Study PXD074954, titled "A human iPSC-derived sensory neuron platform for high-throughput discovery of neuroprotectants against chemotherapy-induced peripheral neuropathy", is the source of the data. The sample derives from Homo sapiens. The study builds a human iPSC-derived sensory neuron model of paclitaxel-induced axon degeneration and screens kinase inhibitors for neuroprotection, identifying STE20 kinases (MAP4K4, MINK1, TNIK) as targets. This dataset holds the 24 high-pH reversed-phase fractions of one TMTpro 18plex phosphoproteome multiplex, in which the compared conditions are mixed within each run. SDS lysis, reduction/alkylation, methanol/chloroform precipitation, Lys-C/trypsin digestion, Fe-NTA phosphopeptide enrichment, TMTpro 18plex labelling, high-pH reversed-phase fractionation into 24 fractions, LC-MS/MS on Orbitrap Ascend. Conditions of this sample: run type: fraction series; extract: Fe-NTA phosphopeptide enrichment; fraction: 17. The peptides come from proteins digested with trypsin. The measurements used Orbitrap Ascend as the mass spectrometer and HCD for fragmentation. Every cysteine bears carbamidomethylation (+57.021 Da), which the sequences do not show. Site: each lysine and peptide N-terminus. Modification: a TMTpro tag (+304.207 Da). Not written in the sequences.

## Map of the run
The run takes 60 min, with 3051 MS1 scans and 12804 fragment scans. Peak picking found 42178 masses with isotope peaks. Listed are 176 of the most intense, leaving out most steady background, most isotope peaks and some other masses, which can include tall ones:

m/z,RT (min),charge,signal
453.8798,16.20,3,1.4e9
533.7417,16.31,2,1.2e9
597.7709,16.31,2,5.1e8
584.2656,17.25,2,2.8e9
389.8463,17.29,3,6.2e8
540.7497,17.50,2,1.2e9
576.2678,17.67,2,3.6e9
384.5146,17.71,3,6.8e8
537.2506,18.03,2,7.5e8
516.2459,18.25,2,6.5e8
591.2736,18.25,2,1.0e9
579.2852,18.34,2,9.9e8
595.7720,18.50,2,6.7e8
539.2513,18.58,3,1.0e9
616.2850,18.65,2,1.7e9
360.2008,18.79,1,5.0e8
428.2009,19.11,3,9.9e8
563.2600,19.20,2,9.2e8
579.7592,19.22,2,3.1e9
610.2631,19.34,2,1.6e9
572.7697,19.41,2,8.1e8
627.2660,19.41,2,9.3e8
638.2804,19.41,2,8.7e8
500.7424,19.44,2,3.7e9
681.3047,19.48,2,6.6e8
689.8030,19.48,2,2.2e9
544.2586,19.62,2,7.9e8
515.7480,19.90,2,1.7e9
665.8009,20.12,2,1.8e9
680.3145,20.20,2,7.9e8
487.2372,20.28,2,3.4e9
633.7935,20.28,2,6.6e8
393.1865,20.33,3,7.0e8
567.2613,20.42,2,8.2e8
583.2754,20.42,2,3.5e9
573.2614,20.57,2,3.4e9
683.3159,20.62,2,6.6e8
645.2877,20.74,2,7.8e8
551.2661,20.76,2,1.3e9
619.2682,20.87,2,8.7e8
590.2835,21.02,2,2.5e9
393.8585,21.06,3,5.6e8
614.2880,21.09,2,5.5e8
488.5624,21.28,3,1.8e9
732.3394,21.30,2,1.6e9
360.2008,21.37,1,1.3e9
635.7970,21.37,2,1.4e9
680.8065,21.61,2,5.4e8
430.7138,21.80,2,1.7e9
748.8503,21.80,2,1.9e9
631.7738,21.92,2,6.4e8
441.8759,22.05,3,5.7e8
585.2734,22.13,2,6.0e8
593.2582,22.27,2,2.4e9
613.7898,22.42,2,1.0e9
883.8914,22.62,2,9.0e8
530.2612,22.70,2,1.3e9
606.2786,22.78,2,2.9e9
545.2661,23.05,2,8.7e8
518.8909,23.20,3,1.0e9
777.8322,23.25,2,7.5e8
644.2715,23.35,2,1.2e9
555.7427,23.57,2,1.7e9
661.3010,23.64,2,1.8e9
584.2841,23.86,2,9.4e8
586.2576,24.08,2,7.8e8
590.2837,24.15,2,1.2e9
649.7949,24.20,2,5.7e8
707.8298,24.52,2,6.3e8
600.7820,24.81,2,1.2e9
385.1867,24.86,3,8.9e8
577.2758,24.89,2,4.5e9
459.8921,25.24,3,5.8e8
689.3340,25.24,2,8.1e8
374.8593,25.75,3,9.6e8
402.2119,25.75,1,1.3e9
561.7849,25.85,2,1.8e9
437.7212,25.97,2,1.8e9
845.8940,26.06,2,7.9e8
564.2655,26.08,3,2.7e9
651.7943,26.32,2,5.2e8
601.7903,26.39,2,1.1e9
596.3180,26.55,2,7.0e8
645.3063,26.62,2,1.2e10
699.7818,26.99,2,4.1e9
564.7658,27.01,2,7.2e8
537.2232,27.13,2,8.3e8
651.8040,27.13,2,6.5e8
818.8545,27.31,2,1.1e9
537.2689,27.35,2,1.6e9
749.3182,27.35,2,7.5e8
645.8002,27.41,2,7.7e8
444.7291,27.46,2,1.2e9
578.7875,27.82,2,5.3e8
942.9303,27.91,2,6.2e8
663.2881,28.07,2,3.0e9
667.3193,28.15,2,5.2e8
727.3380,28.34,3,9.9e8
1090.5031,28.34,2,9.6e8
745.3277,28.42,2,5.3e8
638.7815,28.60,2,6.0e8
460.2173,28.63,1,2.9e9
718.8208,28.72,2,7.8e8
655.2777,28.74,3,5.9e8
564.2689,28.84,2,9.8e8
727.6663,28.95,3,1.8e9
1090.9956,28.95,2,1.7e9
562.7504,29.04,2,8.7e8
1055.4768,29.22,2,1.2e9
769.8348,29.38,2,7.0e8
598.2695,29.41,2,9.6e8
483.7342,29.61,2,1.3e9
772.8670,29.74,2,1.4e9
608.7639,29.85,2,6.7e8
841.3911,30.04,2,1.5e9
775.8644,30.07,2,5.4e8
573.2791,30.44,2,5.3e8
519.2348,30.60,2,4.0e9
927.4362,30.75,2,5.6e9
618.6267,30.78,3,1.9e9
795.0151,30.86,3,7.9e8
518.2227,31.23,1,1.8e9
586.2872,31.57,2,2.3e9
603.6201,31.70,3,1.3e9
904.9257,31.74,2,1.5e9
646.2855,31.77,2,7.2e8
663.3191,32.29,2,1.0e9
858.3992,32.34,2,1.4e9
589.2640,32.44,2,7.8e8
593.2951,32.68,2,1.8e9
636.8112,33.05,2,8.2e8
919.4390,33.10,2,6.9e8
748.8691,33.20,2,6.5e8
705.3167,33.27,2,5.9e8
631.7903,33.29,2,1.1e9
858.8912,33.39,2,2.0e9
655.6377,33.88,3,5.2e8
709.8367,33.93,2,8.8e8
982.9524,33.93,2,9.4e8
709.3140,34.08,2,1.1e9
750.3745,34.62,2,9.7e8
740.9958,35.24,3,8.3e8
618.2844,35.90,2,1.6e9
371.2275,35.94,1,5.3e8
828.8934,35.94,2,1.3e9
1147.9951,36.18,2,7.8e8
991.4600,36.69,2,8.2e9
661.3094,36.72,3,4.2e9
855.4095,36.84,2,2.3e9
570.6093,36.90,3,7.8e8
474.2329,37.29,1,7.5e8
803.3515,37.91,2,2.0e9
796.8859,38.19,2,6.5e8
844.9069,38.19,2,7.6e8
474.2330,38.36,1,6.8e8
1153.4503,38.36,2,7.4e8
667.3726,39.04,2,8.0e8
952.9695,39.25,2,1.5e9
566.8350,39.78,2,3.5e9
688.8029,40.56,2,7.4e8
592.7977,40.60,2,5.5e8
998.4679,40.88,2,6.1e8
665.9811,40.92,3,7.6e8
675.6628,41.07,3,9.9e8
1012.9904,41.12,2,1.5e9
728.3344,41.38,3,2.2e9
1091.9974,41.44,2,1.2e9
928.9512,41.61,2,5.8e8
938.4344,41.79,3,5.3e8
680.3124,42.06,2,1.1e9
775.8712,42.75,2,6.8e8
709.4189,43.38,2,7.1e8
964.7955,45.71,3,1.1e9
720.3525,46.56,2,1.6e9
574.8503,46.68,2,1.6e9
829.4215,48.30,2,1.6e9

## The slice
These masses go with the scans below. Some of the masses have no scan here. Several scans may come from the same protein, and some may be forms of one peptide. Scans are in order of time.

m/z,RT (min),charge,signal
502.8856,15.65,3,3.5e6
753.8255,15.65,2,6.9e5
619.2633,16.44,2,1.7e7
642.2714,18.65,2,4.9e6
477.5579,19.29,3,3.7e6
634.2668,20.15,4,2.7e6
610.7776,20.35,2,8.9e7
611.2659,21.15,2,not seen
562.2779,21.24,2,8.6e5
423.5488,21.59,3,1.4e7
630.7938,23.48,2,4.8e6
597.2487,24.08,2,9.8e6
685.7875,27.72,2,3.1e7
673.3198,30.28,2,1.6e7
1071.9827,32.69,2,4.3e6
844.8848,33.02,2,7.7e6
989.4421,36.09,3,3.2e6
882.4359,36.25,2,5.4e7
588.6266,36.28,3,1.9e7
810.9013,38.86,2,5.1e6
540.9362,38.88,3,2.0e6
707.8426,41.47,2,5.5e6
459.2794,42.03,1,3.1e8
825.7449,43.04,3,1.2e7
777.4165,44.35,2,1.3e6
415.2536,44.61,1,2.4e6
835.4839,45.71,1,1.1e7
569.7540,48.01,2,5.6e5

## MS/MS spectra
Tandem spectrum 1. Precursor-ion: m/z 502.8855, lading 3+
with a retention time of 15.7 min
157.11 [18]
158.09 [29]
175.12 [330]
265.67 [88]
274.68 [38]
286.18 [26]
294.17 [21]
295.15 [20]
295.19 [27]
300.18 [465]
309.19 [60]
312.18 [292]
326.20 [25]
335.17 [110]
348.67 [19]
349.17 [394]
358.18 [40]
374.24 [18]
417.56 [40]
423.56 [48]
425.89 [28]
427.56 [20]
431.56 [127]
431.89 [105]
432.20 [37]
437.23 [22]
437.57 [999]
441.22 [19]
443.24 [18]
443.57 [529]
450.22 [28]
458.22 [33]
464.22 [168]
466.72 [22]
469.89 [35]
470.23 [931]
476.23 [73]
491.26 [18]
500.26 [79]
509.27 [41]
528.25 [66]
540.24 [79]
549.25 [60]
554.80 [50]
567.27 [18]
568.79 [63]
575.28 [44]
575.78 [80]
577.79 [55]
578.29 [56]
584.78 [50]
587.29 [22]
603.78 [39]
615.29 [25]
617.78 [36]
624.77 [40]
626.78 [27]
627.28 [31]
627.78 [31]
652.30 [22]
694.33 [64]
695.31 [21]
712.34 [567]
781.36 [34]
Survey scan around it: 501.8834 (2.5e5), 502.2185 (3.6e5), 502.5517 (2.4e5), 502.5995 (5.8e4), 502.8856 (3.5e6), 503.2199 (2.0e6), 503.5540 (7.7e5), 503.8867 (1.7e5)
Explained peaks: 175.12 y1; 312.18 y2; 441.22 y3; 528.25 y4; 615.29 y5; 712.34 y6; 157.11 y1-18; 158.09 y1-17; 294.17 y2-18; 295.15 y2-17; 694.33 y6-18; 695.31 y6-17; 781.36 y7-98; 265.67 b2-98^2; 349.17 b3-98^2; 549.25 b7-98^2; 617.78 b8-98^2; 470.23 prec-98^3
Sequences that fit:
1. S(ph)RS(ph)PSSEHR	firm
Protein: PHD and RING finger domain-containing protein 1 (PHRF1, Q9P1Y6)

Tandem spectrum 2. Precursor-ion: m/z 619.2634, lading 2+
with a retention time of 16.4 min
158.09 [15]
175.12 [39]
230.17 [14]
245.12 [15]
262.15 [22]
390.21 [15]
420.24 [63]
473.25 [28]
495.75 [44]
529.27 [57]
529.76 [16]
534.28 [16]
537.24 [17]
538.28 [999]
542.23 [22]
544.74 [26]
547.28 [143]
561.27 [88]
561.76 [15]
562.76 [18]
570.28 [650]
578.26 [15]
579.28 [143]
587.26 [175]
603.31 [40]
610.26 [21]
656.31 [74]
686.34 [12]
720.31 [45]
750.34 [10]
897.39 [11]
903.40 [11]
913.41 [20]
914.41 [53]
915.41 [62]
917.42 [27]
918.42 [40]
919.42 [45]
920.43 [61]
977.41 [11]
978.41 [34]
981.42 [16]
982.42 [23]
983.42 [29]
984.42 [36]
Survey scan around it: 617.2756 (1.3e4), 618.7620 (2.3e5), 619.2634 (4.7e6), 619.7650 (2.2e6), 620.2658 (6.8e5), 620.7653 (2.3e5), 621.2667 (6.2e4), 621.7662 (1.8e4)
Explained peaks: 175.12 y1; 262.15 y2; 390.21 y3; 537.24 y4; 420.24 b1; 534.28 b2; 158.09 y1-17; 245.12 y2-17; 473.25 y4-64; 720.31 y6-98; 603.31 b3-98; 750.34 b4-98; 570.28 prec-98^2; 587.26 prec-64^2; 610.26 prec-18^2
Sequences that fit:
1. DNS(ph)M(ox)QSR	firm
Protein: Tudor domain-containing protein 3 (TDRD3, Q9H7E2)

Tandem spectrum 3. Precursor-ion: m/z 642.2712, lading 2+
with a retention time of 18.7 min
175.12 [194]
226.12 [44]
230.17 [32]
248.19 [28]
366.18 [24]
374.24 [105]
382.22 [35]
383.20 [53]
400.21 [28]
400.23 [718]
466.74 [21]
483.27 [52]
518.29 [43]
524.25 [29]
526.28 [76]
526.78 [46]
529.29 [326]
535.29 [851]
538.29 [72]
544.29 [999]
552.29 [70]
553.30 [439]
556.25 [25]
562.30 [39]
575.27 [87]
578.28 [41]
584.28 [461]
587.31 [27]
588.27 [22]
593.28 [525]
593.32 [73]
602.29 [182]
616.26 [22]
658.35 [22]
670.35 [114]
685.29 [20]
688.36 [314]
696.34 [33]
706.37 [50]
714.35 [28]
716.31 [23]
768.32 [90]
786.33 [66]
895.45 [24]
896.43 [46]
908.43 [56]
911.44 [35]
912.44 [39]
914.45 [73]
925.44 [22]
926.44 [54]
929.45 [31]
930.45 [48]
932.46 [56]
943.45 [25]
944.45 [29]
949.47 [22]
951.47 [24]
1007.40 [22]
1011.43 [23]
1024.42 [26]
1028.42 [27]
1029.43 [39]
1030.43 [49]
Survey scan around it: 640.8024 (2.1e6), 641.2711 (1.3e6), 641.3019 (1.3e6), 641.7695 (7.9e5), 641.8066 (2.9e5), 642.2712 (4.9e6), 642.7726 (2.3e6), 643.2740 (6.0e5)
Explained peaks: 175.12 y1; 400.23 y3; 616.26 b3; 382.22 y3-18; 383.20 y3-17; 483.27 y4-98; 714.35 y7-98; 518.29 b3-98; 685.29 b4-18; 786.33 b5-98; 1011.43 b7-98; 588.27 a3; 593.28 prec-98^2
Sequences that fit:
1. S(ph)GSST(ph)PQR	good
2. S(ph)GSS(ph)TPQR	speculative
Too few site-determining ions to place the modification firmly.
Protein: 5'-AMP-activated protein kinase catalytic subunit alpha-2 (PRKAA2, P54646)

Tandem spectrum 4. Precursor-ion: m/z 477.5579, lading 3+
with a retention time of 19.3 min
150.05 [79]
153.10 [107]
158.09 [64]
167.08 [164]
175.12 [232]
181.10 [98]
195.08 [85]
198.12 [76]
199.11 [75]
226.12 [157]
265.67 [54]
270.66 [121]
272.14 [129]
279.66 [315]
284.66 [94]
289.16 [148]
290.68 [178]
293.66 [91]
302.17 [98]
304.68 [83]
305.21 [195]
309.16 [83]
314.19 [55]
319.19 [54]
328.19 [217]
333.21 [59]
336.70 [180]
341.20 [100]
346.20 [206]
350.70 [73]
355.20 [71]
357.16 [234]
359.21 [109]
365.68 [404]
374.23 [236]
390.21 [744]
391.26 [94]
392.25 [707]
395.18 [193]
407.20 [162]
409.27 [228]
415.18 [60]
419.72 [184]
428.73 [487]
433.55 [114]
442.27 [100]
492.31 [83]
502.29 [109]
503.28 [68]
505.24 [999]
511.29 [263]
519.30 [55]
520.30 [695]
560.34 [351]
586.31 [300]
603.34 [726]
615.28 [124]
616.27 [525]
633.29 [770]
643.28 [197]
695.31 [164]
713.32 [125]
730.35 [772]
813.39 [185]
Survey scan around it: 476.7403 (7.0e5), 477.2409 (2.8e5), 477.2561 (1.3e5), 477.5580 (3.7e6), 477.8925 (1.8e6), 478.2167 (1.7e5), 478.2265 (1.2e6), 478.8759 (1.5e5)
Explained peaks: 175.12 y1; 289.16 y2; 390.21 y3; 505.24 y4; 633.29 y5; 730.35 y6; 365.68 y6^2; 392.25 b1; 520.30 b2; 158.09 y1-17; 272.14 y2-17; 615.28 y5-18; 616.27 y5-17; 713.32 y6-17; 357.16 y6-17^2; 813.39 y7-98; 407.20 y7-98^2; 502.29 b2-18; 503.28 b2-17; 603.34 b3-98; 492.31 a2; 198.12 internal-PQ-28; 226.12 internal-PQ; 305.21 intact tag
Sequences that fit:
1. SQT(ph)PQDTNR	firm
Protein: BCL2/adenovirus E1B 19 kDa protein-interacting protein 3 (BNIP3, Q12983)

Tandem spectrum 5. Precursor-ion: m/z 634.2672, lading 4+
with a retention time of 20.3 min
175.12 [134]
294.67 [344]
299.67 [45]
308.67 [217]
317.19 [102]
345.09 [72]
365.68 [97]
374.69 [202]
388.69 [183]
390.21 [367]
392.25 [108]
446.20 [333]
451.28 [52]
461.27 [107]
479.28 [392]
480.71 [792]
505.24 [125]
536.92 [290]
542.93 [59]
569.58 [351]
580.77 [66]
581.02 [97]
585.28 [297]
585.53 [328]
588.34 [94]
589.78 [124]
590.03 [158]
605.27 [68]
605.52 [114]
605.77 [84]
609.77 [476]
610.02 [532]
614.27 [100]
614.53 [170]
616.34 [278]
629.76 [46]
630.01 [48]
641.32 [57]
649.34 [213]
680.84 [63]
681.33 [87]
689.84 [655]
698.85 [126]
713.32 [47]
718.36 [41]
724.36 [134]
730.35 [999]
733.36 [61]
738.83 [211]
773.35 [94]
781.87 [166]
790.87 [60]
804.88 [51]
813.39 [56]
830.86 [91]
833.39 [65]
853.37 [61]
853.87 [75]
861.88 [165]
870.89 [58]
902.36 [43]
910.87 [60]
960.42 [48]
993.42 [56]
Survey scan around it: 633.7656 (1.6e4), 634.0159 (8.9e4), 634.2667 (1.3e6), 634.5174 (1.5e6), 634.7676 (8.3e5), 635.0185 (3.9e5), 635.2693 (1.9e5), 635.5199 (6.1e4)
Against scan 4, the neutral mass is about 1103.39 Da heavier. The peaks in common include scan 4's b1, y1, y3, y4, y6 and y6^2.
Explained peaks: 175.12 y1; 390.21 y3; 505.24 y4; 730.35 y6; 365.68 y6^2; 738.83 y12^2; 392.25 b1; 479.28 b2; 616.34 b3; 308.67 b3^2; 388.69 b4^2; 446.20 b5^2; 713.32 y6-17; 813.39 y7-98; 641.32 y11-98^2; 689.84 y12-98^2; 773.35 y13-98^2; 830.86 y14-98^2; 910.87 y15-98^2; 461.27 b2-18; 299.67 b3-18^2; 960.42 b6-98; 480.71 b6-98^2; 853.87 b12-98^2; 451.28 a2; 588.34 a3; 609.77 prec-98^4; 629.76 prec-18^4; 630.01 prec-17^4; 610.02 prec-98^4 13C
Sequences that fit:
1. SSHCDS(ph)PPRSQT(ph)PQDTNR	fair
2. SSHCDS(ph)PPRS(ph)QTPQDTNR	speculative
Too few site-determining ions to place the modification firmly.
Protein: BCL2/adenovirus E1B 19 kDa protein-interacting protein 3 (BNIP3, Q12983)

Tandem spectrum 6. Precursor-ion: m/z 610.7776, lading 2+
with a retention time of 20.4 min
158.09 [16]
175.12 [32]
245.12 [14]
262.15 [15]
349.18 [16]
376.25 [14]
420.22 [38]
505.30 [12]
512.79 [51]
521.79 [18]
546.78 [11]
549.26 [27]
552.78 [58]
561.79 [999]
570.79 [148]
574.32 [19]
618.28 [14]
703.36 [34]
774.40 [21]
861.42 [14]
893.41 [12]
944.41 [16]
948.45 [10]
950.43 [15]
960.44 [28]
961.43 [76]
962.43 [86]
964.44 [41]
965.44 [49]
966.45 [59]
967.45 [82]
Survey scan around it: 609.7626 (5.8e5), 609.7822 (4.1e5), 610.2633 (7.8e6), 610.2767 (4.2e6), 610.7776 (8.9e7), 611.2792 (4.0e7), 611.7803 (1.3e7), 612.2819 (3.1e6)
Explained peaks: 175.12 y1; 262.15 y2; 349.18 y3; 420.22 y4; 549.26 y5; 376.25 b1; 505.30 b2; 158.09 y1-17; 245.12 y2-17; 618.28 y6-98; 574.32 b3-98; 703.36 b4-98; 774.40 b5-98; 861.42 b6-98; 948.45 b7-98; 561.79 prec-98^2
Sequences that fit:
1. AES(ph)EASSR	firm
Protein: PHD and RING finger domain-containing protein 1 (PHRF1, Q9P1Y6)

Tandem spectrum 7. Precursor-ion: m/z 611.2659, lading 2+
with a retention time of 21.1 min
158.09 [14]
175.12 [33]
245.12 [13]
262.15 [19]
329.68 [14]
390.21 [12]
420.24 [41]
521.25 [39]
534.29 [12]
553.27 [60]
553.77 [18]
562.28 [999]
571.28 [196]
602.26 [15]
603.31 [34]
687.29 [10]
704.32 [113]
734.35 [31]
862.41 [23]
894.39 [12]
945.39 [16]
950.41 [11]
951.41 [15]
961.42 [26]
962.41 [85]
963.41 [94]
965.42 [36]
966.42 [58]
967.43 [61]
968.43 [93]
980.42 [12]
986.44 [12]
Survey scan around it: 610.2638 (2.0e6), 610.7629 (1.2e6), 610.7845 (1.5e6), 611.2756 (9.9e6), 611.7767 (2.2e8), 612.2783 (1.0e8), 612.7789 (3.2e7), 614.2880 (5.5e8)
Relative to scan 2, this peptide measures about 16.00 Da lighter. Shared peaks include that scan's b1, b2, y1, y2 and y3. Moved by the same mass: scan 2's y4 to 521.25.
Explained peaks: 175.12 y1; 262.15 y2; 390.21 y3; 521.25 y4; 420.24 b1; 534.29 b2; 158.09 y1-17; 245.12 y2-17; 704.32 y6-98; 603.31 b3-98; 734.35 b4-98; 862.41 b5-98; 562.28 prec-98^2; 602.26 prec-18^2
Sequences that fit:
1. DNS(ph)MQSR	firm
Protein: Tudor domain-containing protein 3 (TDRD3, Q9H7E2)

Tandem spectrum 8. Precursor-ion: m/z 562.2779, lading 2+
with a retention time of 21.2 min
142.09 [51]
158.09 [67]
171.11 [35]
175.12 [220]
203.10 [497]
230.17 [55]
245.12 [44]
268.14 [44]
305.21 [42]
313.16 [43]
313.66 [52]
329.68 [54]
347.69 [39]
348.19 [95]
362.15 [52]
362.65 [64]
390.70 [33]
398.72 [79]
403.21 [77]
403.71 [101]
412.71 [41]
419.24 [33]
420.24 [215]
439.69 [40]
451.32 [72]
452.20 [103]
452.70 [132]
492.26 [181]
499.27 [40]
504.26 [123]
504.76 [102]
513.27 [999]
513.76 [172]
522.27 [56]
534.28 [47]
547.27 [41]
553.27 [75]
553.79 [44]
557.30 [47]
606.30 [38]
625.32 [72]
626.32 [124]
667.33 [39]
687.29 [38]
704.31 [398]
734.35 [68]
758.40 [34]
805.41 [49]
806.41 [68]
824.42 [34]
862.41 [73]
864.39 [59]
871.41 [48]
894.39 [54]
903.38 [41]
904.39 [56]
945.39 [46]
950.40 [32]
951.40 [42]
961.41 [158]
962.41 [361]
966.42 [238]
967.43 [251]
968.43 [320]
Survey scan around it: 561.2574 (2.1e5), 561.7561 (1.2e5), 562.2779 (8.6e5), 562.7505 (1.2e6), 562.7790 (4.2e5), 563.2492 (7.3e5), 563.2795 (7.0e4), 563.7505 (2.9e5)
Compared with scan 7, the neutral mass is about 97.98 Da lighter. The peaks in common include scan 7's b1, b2 and y1.
Explained peaks: 175.12 y1; 704.31 y6; 420.24 b1; 534.28 b2; 734.35 b4; 862.41 b5; 158.09 y1-17; 245.12 y2-17; 687.29 y6-17; 553.27 prec-18^2; 305.21 intact tag
Sequences that fit:
1. DNS(-h2o)MQSR	good
Protein: Tudor domain-containing protein 3 (TDRD3, Q9H7E2)

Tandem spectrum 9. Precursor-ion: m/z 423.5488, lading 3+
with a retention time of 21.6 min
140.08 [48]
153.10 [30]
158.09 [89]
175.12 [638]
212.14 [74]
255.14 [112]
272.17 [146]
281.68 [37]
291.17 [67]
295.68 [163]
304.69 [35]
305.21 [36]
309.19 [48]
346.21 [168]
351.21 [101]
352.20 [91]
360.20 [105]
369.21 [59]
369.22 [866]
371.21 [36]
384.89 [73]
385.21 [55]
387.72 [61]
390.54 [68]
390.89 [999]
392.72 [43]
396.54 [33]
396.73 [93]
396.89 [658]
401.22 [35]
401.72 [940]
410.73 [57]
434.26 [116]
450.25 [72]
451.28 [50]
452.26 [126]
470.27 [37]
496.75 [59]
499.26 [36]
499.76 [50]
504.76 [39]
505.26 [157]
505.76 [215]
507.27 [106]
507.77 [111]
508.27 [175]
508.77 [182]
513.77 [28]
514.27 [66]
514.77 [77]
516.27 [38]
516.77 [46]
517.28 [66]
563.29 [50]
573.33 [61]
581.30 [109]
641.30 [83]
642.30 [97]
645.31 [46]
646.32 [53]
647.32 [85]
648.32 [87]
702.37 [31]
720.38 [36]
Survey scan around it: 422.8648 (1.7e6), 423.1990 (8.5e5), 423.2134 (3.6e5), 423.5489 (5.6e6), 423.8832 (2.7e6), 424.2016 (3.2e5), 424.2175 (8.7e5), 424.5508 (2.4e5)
Explained peaks: 175.12 y1; 272.17 y2; 369.22 y3; 434.26 b1; 295.68 b2^2; 360.20 b3^2; 158.09 y1-17; 255.14 y2-17; 351.21 y3-18; 352.20 y3-17; 452.26 y4-98; 581.30 y5-98; 369.21 y6-98^2; 573.33 b2-17; 702.37 b3-17; 401.72 b4-98^2; 450.25 b5-98^2; 390.89 prec-98^3; 305.21 intact tag
Sequences that fit:
1. ERET(ph)PPR	firm
Protein: Splicing factor, proline- and glutamine-rich (SFPQ, P23246)

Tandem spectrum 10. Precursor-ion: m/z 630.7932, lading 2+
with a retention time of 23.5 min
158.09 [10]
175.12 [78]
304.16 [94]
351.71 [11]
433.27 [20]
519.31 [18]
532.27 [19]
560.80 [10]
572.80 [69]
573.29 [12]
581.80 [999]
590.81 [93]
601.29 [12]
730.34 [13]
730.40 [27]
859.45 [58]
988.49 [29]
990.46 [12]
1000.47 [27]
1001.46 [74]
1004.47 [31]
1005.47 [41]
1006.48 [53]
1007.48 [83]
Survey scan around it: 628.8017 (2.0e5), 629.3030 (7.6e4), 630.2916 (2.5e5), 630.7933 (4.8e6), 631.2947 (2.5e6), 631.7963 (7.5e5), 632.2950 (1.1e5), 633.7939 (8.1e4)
Explained peaks: 175.12 y1; 304.16 y2; 532.27 y4; 433.27 b1; 158.09 y1-17; 601.29 y5-98; 730.34 y6-98; 730.40 b4-98; 859.45 b5-98; 988.49 b6-98; 581.80 prec-98^2
Sequences that fit:
1. QES(ph)VEER	firm
Protein: Nuclear pore complex protein Nup93 (NUP93, Q8N1F7) (or a close relative)

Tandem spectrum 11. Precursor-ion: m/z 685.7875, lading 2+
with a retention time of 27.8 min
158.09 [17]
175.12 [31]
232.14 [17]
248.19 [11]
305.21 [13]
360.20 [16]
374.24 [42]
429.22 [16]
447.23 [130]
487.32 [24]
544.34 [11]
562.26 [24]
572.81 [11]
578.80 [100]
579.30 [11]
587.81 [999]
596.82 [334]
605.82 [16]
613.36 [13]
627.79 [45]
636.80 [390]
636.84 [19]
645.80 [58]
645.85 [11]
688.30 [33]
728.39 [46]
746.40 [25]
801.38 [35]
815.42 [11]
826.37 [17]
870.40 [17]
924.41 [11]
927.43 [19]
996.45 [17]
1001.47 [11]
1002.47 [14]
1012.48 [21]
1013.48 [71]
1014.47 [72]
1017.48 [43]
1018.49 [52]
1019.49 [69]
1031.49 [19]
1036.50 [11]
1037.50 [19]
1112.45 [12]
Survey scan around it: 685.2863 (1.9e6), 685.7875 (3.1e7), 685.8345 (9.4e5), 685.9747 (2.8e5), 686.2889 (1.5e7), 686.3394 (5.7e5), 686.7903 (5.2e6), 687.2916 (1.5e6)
Explained peaks: 175.12 y1; 232.14 y2; 360.20 y3; 447.23 y4; 562.26 y5; 158.09 y1-17; 429.22 y4-18; 688.30 y7-98; 801.38 y8-98; 487.32 b2-98; 544.34 b3-98; 826.37 b5-98; 636.80 prec-98^2; 305.21 intact tag
Sequences that fit:
1. S(ph)IGS(ph)DSQGR	firm
Protein: Pericentriolar material 1 protein (PCM1, Q15154)

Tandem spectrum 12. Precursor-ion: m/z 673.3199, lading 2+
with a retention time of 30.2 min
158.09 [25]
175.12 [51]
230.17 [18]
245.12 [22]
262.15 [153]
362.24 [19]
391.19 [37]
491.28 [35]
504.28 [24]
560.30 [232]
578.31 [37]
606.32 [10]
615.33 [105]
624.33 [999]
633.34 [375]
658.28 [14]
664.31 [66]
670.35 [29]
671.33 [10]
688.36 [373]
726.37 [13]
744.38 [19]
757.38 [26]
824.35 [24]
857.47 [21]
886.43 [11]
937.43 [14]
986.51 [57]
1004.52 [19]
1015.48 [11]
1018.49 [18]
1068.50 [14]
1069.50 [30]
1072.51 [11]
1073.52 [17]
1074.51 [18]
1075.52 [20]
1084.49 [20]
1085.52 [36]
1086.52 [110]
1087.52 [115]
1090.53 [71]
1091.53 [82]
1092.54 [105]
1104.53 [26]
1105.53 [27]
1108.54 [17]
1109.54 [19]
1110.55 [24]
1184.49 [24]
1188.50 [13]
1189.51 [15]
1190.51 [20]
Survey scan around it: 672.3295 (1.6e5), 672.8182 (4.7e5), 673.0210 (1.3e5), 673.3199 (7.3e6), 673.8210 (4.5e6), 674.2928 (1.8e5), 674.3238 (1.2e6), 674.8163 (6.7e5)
Explained peaks: 175.12 y1; 262.15 y2; 391.19 y3; 504.28 y4; 688.36 y6; 362.24 b1; 491.28 b2; 658.28 b3; 1084.49 b7; 158.09 y1-17; 245.12 y2-17; 670.35 y6-18; 671.33 y6-17; 757.38 y7-98; 886.43 y8-98; 560.30 b3-98; 744.38 b5-98; 824.35 b5-18; 857.47 b6-98; 937.43 b6-18; 986.51 b7-98; 624.33 prec-98^2; 664.31 prec-18^2
Sequences that fit:
1. GES(ph)PSLESR	firm
Protein: Polyhomeotic-like protein 3 (PHC3, Q8NDX5)

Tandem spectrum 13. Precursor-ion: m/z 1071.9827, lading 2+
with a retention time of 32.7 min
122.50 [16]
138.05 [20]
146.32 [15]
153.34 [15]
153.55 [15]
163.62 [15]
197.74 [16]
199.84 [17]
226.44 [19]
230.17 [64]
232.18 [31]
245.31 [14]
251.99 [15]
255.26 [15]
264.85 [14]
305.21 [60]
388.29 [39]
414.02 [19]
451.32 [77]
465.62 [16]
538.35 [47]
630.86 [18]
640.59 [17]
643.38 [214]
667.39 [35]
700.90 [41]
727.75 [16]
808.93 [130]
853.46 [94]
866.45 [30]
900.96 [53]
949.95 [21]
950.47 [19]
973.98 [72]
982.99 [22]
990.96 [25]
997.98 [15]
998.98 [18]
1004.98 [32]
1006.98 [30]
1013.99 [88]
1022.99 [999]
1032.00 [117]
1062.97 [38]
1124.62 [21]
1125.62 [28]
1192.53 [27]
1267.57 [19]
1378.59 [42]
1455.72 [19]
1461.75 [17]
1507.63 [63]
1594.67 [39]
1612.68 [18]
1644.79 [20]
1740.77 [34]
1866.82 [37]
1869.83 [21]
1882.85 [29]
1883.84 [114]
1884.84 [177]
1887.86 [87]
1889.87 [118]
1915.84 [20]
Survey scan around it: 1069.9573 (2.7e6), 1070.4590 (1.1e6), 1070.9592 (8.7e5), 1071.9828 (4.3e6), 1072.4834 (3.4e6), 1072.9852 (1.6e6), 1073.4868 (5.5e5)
Explained peaks: none
Sequences that fit: unidentified

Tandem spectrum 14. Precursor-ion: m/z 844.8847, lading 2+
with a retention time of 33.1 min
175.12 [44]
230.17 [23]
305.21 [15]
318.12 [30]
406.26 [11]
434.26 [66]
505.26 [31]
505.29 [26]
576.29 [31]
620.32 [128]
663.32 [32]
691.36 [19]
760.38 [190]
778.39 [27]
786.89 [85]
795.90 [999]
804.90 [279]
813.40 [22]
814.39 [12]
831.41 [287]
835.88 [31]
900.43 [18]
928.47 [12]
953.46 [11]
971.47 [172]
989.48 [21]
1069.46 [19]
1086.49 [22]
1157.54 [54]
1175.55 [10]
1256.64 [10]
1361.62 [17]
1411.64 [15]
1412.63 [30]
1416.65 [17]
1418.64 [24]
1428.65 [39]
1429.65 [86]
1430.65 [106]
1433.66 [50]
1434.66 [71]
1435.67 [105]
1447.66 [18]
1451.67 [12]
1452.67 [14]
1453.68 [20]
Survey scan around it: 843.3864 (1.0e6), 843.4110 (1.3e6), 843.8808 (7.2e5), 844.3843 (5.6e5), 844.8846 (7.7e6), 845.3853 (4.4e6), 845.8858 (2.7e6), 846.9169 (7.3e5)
Explained peaks: 175.12 y1; 505.26 y4; 576.29 y5; 663.32 y6; 831.41 y8; 434.26 b1; 505.29 b2; 620.32 b3; 691.36 b4; 318.12 y2-17; 813.40 y8-18; 814.39 y8-17; 900.43 y9-98; 971.47 y10-98; 1086.49 y11-98; 1157.54 y12-98; 760.38 b5-98; 928.47 b7-98; 1256.64 b11-98; 406.26 a1; 795.90 prec-98^2; 835.88 prec-18^2; 305.21 intact tag
Sequences that fit:
1. EADAS(ph)PASAGICR	firm
Protein: Nuclear pore complex protein Nup85 (NUP85, Q9BW27)

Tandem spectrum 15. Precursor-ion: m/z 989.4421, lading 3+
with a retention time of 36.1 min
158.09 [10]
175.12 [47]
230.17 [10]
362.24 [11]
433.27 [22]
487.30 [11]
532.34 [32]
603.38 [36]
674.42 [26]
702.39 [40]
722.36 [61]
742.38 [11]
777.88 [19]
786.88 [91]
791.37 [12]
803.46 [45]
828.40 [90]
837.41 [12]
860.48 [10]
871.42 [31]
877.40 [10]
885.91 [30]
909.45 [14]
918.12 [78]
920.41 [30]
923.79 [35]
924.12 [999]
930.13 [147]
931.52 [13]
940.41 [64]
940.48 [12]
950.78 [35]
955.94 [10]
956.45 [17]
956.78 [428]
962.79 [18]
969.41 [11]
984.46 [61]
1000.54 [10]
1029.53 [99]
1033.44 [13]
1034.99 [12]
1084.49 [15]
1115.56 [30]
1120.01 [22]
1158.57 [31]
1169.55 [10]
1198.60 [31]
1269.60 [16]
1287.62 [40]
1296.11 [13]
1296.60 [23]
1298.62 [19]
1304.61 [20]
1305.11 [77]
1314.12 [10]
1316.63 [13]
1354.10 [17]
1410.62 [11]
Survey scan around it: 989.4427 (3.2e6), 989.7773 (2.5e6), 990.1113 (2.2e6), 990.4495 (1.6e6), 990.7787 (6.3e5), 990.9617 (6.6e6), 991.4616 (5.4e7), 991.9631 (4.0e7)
Explained peaks: 175.12 y1; 487.30 y5; 702.39 y7; 1029.53 y10; 1158.57 y11; 1287.62 y12; 722.36 y13^2; 786.88 y14^2; 362.24 b1; 433.27 b2; 532.34 b3; 603.38 b4; 674.42 b5; 803.46 b6; 860.48 b7; 931.52 b8; 158.09 y1-17; 1269.60 y12-18; 777.88 y14-18^2; 828.40 y15-98^2; 885.91 y16-98^2; 1033.44 y19-98^2; 1000.54 b9-98; 1115.56 b10-98; 791.37 b13-98^2; 920.41 b15-98^2; 956.78 prec-98^3
Sequences that fit:
1. GAVAAEGAS(ph)DT(ph)EREEPTESQGLAAR	firm
Protein: PHD and RING finger domain-containing protein 1 (PHRF1, Q9P1Y6)

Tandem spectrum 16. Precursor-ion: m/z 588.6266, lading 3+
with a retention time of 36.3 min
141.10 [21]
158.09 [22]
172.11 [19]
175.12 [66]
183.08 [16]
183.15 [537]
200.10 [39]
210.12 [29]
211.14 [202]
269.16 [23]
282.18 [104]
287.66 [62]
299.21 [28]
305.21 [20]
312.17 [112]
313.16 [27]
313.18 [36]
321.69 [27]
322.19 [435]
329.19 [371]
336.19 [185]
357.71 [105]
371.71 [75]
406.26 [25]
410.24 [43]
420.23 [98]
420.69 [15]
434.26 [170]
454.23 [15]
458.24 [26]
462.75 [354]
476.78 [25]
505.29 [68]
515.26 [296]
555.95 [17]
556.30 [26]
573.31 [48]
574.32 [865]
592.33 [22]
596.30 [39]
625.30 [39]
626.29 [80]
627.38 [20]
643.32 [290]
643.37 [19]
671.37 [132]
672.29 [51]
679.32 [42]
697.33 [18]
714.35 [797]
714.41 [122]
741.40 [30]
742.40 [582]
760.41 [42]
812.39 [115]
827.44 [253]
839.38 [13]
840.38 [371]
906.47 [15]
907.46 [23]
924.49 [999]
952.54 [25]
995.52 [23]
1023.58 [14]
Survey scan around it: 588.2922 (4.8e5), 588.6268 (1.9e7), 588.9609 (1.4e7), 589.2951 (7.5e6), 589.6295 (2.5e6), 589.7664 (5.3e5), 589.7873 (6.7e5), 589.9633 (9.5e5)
Explained peaks: 175.12 y1; 329.19 y3; 458.24 y4; 515.26 y5; 643.32 y6; 714.35 y7; 827.44 y8; 924.49 y9; 462.75 y9^2; 995.52 y10; 434.26 b1; 505.29 b2; 672.29 b3; 840.38 b5; 158.09 y1-17; 312.17 y3-17; 625.30 y6-18; 626.29 y6-17; 313.16 y6-18^2; 697.33 y7-17; 906.47 y9-18; 907.46 y9-17; 454.23 y9-17^2; 574.32 b3-98; 671.37 b4-98; 742.40 b5-98; 952.54 b7-98; 1023.58 b8-98; 406.26 a1; 812.39 a5; 172.11 internal-AQ-28; 183.15 internal-PL-28; 200.10 internal-AQ; 211.14 internal-PL; 282.18 internal-APL; 313.18 internal-LAQ; 410.24 internal-PLAQ; 596.30 internal-PLAQGE; 305.21 intact tag
Sequences that fit:
1. EAS(ph)PAPLAQGEPGR	firm
Protein: PHD and RING finger domain-containing protein 1 (PHRF1, Q9P1Y6)

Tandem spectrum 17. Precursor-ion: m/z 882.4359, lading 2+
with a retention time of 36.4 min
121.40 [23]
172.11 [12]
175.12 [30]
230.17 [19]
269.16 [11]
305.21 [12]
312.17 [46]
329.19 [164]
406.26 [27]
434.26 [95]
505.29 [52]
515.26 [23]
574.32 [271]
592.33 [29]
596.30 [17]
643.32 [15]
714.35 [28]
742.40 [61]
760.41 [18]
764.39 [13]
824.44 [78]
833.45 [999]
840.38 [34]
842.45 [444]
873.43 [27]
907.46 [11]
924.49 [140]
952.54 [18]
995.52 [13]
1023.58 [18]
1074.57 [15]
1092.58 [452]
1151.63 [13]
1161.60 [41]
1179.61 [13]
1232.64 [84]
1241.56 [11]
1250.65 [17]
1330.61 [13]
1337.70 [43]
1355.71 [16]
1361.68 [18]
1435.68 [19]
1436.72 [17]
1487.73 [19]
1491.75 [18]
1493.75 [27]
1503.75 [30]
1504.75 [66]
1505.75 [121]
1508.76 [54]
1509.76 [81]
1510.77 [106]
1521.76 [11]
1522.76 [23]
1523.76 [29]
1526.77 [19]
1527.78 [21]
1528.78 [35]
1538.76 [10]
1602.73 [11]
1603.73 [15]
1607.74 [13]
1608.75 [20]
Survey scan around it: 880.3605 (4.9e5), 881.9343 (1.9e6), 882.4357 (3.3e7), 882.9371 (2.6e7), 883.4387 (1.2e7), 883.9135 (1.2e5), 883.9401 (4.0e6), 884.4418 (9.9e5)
Same neutral mass as scan 16, in a different charge state and at about the same time. Recurring here: scan 16's b5, y1, y3, y5, y6, y7, y9 and y10.
Explained peaks: 175.12 y1; 329.19 y3; 515.26 y5; 643.32 y6; 714.35 y7; 924.49 y9; 995.52 y10; 1092.58 y11; 1330.61 y13; 434.26 b1; 505.29 b2; 840.38 b5; 1435.68 b11; 312.17 y3-17; 907.46 y9-17; 1074.57 y11-18; 1161.60 y12-98; 1241.56 y12-18; 1232.64 y13-98; 574.32 b3-98; 742.40 b5-98; 952.54 b7-98; 1023.58 b8-98; 1151.63 b9-98; 1337.70 b11-98; 406.26 a1; 833.45 prec-98^2; 873.43 prec-18^2; 596.30 internal-PLAQGE; 305.21 intact tag
Sequences that fit:
1. EAS(ph)PAPLAQGEPGR	firm
Protein: PHD and RING finger domain-containing protein 1 (PHRF1, Q9P1Y6)

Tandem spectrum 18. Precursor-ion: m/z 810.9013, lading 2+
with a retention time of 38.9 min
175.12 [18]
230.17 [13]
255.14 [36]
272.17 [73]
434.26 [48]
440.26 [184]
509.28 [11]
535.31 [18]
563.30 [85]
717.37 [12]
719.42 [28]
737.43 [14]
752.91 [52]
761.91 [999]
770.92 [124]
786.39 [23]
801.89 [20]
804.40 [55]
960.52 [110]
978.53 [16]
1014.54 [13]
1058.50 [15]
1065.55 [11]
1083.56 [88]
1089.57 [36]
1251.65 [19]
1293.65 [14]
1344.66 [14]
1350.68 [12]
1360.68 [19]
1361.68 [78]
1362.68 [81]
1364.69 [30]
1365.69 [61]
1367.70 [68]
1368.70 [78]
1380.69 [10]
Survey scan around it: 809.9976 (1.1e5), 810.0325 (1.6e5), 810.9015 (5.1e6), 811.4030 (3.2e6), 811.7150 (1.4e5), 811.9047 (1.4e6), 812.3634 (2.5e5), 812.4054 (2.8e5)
Explained peaks: 175.12 y1; 272.17 y2; 440.26 y4; 1058.50 y10; 434.26 b1; 563.30 b2; 717.37 b4; 804.40 b5; 1014.54 b7; 255.14 y2-17; 509.28 y5-98; 719.42 y7-98; 960.52 y10-98; 1089.57 y11-98; 786.39 b5-18; 1083.56 b8-98; 1251.65 b10-98; 535.31 a2; 761.91 prec-98^2; 801.89 prec-18^2
Sequences that fit:
1. EEPGSPLS(ph)PAPR	good
Protein: MORF4 family associated protein 1 like 2 (MRFAP1L2, B2RBV5)

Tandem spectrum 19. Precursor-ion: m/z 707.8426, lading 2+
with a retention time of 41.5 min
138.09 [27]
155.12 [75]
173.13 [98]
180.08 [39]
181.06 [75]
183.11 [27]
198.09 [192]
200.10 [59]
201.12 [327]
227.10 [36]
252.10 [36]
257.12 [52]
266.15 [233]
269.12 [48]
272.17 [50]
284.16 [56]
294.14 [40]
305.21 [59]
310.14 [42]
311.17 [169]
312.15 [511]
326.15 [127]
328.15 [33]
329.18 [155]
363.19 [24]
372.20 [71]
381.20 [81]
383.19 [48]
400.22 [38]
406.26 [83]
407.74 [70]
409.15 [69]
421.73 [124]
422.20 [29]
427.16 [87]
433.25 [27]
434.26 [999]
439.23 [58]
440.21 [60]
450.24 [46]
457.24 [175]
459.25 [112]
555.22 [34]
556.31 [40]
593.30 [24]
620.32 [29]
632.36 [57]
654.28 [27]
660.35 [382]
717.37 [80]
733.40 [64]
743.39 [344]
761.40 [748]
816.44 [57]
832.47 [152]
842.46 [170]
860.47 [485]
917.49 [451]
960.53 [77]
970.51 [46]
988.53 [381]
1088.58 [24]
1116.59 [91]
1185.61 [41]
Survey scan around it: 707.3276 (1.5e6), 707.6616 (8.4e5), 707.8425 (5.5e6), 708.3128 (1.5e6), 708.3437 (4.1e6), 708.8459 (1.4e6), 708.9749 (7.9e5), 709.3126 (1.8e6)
Explained peaks: 427.16 y3; 555.22 y5; 654.28 y6; 434.26 b1; 660.35 b3; 761.40 b4; 860.47 b5; 917.49 b6; 988.53 b7; 1116.59 b8; 201.12 y2-98; 329.18 y3-98; 409.15 y3-18; 400.22 y4-98; 457.24 y5-98; 556.31 y6-98; 743.39 b4-18; 842.46 b5-18; 970.51 b7-18; 1185.61 b9-98; 406.26 a1; 632.36 a3; 733.40 a4; 832.47 a5; 960.53 a7; 1088.58 a8; 200.10 internal-AQ; 227.10 internal-PE; 257.12 internal-GAQ; 310.14 internal-PET-18; 328.15 internal-PET; 305.21 intact tag
Sequences that fit:
1. EPETVGAQS(ph)I	firm
Protein: Pericentriolar material 1 protein (PCM1, Q15154)

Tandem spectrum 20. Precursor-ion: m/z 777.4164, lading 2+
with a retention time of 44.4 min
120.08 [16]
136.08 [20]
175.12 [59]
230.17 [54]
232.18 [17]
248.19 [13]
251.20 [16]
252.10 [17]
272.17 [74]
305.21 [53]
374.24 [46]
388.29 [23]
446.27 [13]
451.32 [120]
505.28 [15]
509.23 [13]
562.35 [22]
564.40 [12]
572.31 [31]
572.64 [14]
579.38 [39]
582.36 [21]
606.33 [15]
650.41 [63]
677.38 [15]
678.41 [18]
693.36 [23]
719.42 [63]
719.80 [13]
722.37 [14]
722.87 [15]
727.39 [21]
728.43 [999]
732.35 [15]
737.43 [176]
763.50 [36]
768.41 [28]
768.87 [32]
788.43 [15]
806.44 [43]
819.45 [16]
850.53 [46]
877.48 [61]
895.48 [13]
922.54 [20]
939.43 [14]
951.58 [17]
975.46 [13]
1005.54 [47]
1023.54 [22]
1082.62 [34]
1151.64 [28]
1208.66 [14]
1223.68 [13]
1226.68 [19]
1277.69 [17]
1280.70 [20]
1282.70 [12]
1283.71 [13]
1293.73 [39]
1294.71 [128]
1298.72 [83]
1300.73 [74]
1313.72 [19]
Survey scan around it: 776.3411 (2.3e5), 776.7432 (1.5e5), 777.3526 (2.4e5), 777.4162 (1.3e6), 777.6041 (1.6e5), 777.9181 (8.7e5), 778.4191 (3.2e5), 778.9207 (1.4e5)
Explained peaks: 451.32 y1; 579.38 y2; 650.41 y3; 763.50 y4; 850.53 y5; 951.58 y6; 1082.62 y7; 975.46 b6; 562.35 y2-17; 505.28 b2-98; 606.33 b3-98; 693.36 b4-98; 806.44 b5-98; 877.48 b6-98; 1005.54 b7-98; 728.43 prec-98^2; 768.41 prec-18^2; 305.21 intact tag
Sequences that fit:
1. S(ph)MTSLAQK	firm
Protein: DmX-like protein 1 (DMXL1, Q9Y485)

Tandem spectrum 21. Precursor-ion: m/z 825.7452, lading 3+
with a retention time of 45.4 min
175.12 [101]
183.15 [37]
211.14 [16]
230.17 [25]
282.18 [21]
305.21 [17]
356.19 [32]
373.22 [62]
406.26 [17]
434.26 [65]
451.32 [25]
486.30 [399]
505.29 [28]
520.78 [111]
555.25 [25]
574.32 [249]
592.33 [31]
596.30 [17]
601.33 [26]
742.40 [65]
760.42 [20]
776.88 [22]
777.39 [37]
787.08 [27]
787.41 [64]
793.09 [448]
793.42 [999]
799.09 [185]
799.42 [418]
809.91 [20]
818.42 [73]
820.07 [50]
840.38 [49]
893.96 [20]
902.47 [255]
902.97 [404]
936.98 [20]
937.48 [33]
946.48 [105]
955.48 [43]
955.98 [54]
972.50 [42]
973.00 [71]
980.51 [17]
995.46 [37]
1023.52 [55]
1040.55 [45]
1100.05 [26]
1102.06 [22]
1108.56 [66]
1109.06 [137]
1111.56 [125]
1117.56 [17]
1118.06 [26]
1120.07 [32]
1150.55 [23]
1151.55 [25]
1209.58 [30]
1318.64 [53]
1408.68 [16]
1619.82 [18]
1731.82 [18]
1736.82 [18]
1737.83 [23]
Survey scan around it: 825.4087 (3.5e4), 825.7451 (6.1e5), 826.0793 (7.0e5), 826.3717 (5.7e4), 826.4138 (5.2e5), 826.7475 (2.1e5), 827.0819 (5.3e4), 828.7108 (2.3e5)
Compared with scan 16, the neutral mass is about 711.36 Da heavier. The peaks in common include that scan's b1, b2, b5 and y1. Shifted by that mass, divided by the ion's charge: scan 16's y3 to 1040.55 (y9 here), y9^2 to 818.42 (y15^2 here).
Explained peaks: 175.12 y1; 373.22 y3; 486.30 y4; 601.33 y5; 1040.55 y9; 520.78 y9^2; 818.42 y15^2; 902.47 y17^2; 434.26 b1; 505.29 b2; 840.38 b5; 995.46 b16^2; 356.19 y3-17; 1023.52 y9-17; 1209.58 y11-17; 1408.68 y13-17; 809.91 y15-17^2; 893.96 y17-17^2; 936.98 y18-98^2; 972.50 y19-98^2; 574.32 b3-98; 742.40 b5-98; 946.48 b16-98^2; 406.26 a1; 793.09 prec-98^3; 820.07 prec-17^3; 183.15 internal-PL-28; 211.14 internal-PL; 282.18 internal-APL; 555.25 internal-PGRED; 596.30 internal-PLAQGE; 305.21 intact tag; 793.42 prec-98^3 13C; 902.97 y17^2 13C; 937.48 y18-98^2 13C; 973.00 y19-98^2 13C
Sequences that fit:
1. EAS(ph)PAPLAQGEPGREDLPTR	good
Protein: PHD and RING finger domain-containing protein 1 (PHRF1, Q9P1Y6)

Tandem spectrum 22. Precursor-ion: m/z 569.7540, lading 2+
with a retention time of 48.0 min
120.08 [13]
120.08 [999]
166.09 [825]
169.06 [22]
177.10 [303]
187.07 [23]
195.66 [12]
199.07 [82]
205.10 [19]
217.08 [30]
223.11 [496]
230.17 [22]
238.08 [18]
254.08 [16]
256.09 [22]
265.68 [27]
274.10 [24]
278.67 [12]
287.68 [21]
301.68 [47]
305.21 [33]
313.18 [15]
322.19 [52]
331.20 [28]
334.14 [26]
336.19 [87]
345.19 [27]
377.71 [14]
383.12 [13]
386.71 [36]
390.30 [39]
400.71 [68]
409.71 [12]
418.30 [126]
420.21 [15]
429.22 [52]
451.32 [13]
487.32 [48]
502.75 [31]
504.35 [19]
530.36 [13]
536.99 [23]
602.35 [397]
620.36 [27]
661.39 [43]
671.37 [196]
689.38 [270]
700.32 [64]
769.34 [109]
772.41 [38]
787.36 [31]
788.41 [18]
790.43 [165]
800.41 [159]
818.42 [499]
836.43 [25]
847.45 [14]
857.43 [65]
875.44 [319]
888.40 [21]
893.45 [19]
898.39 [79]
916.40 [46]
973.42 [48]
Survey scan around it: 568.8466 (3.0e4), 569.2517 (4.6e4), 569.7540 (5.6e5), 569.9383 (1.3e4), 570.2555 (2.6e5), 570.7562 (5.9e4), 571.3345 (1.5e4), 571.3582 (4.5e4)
Explained peaks: 166.09 y1; 223.11 y2; 418.30 b1; 700.32 b3; 787.36 b4; 916.40 b5; 973.42 b6; 205.10 y2-18; 334.14 y3-18; 487.32 b2-98; 602.35 b3-98; 689.38 b4-98; 769.34 b4-18; 818.42 b5-98; 898.39 b5-18; 875.44 b6-98; 390.30 a1; 888.40 a5; 169.06 internal-EG-18; 187.07 internal-EG; 199.07 internal-SE-18; 217.08 internal-SE; 256.09 internal-SEG-18; 274.10 internal-SEG; 120.08 Imm-F; 305.21 intact tag
Sequences that fit:
1. IS(ph)DSEGF	firm
Protein: Splicing factor, proline- and glutamine-rich (SFPQ, P23246)

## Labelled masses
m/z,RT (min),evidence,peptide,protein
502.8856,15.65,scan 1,S(ph)RS(ph)PSSEHR,PHRF1
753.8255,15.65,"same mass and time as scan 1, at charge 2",S(ph)RS(ph)PSSEHR,PHRF1
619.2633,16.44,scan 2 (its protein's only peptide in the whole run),DNS(ph)M(ox)QSR,TDRD3 (rests on one peptide)
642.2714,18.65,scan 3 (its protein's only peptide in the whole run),S(ph)GSST(ph)PQR (site uncertain),PRKAA2 (rests on one peptide)
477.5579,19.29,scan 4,SQT(ph)PQDTNR,BNIP3
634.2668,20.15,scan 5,SSHCDS(ph)PPRSQT(ph)PQDTNR (site uncertain),BNIP3
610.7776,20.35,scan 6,AES(ph)EASSR,PHRF1
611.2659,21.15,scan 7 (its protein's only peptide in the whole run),DNS(ph)MQSR,TDRD3 (rests on one peptide)
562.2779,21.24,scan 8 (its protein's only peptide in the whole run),DNS(-h2o)MQSR,TDRD3 (rests on one peptide)
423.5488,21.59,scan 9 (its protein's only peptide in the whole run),ERET(ph)PPR,SFPQ (rests on one peptide)
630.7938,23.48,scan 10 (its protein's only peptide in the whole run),QES(ph)VEER,NUP93 (or a close relative) (rests on one peptide)
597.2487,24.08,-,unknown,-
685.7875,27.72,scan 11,S(ph)IGS(ph)DSQGR,PCM1
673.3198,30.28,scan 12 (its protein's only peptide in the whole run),GES(ph)PSLESR,PHC3 (rests on one peptide)
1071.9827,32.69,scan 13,unknown,-
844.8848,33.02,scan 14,EADAS(ph)PASAGICR,NUP85
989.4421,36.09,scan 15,GAVAAEGAS(ph)DT(ph)EREEPTESQGLAAR,PHRF1
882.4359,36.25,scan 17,EAS(ph)PAPLAQGEPGR,PHRF1
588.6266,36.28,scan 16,EAS(ph)PAPLAQGEPGR,PHRF1
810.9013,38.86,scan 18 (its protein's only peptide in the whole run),EEPGSPLS(ph)PAPR,MRFAP1L2 (rests on one peptide)
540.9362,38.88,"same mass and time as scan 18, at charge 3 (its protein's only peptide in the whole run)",EEPGSPLS(ph)PAPR,MRFAP1L2 (rests on one peptide)
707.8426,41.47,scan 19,EPETVGAQS(ph)I,PCM1
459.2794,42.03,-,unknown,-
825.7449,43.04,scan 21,EAS(ph)PAPLAQGEPGREDLPTR,PHRF1
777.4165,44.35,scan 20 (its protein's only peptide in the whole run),S(ph)MTSLAQK,DMXL1 (rests on one peptide)
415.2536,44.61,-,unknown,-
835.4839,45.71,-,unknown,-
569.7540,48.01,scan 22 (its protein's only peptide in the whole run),IS(ph)DSEGF,SFPQ (rests on one peptide)

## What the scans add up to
- Scans 1, 6, 15, 16, 17 and 21: 5 peptides of PHD and RING finger domain-containing protein 1 (PHRF1, Q9P1Y6). These scans cover residues 729-736, 907-931, 1163-1171 and 1200-1219 of its 1649 residues.
- Scans 4 and 5: 2 peptides of BCL2/adenovirus E1B 19 kDa protein-interacting protein 3 (BNIP3, Q12983). These scans cover residues 61-78 of its 194 residues.
- Scans 9 and 22: 2 peptides of Splicing factor, proline- and glutamine-rich (SFPQ, P23246). These scans cover residues 272-278 and 473-479 of its 707 residues.
- Scans 11 and 19: 2 peptides of Pericentriolar material 1 protein (PCM1, Q15154). These scans cover residues 116-124 and 2015-2024 of its 2024 residues.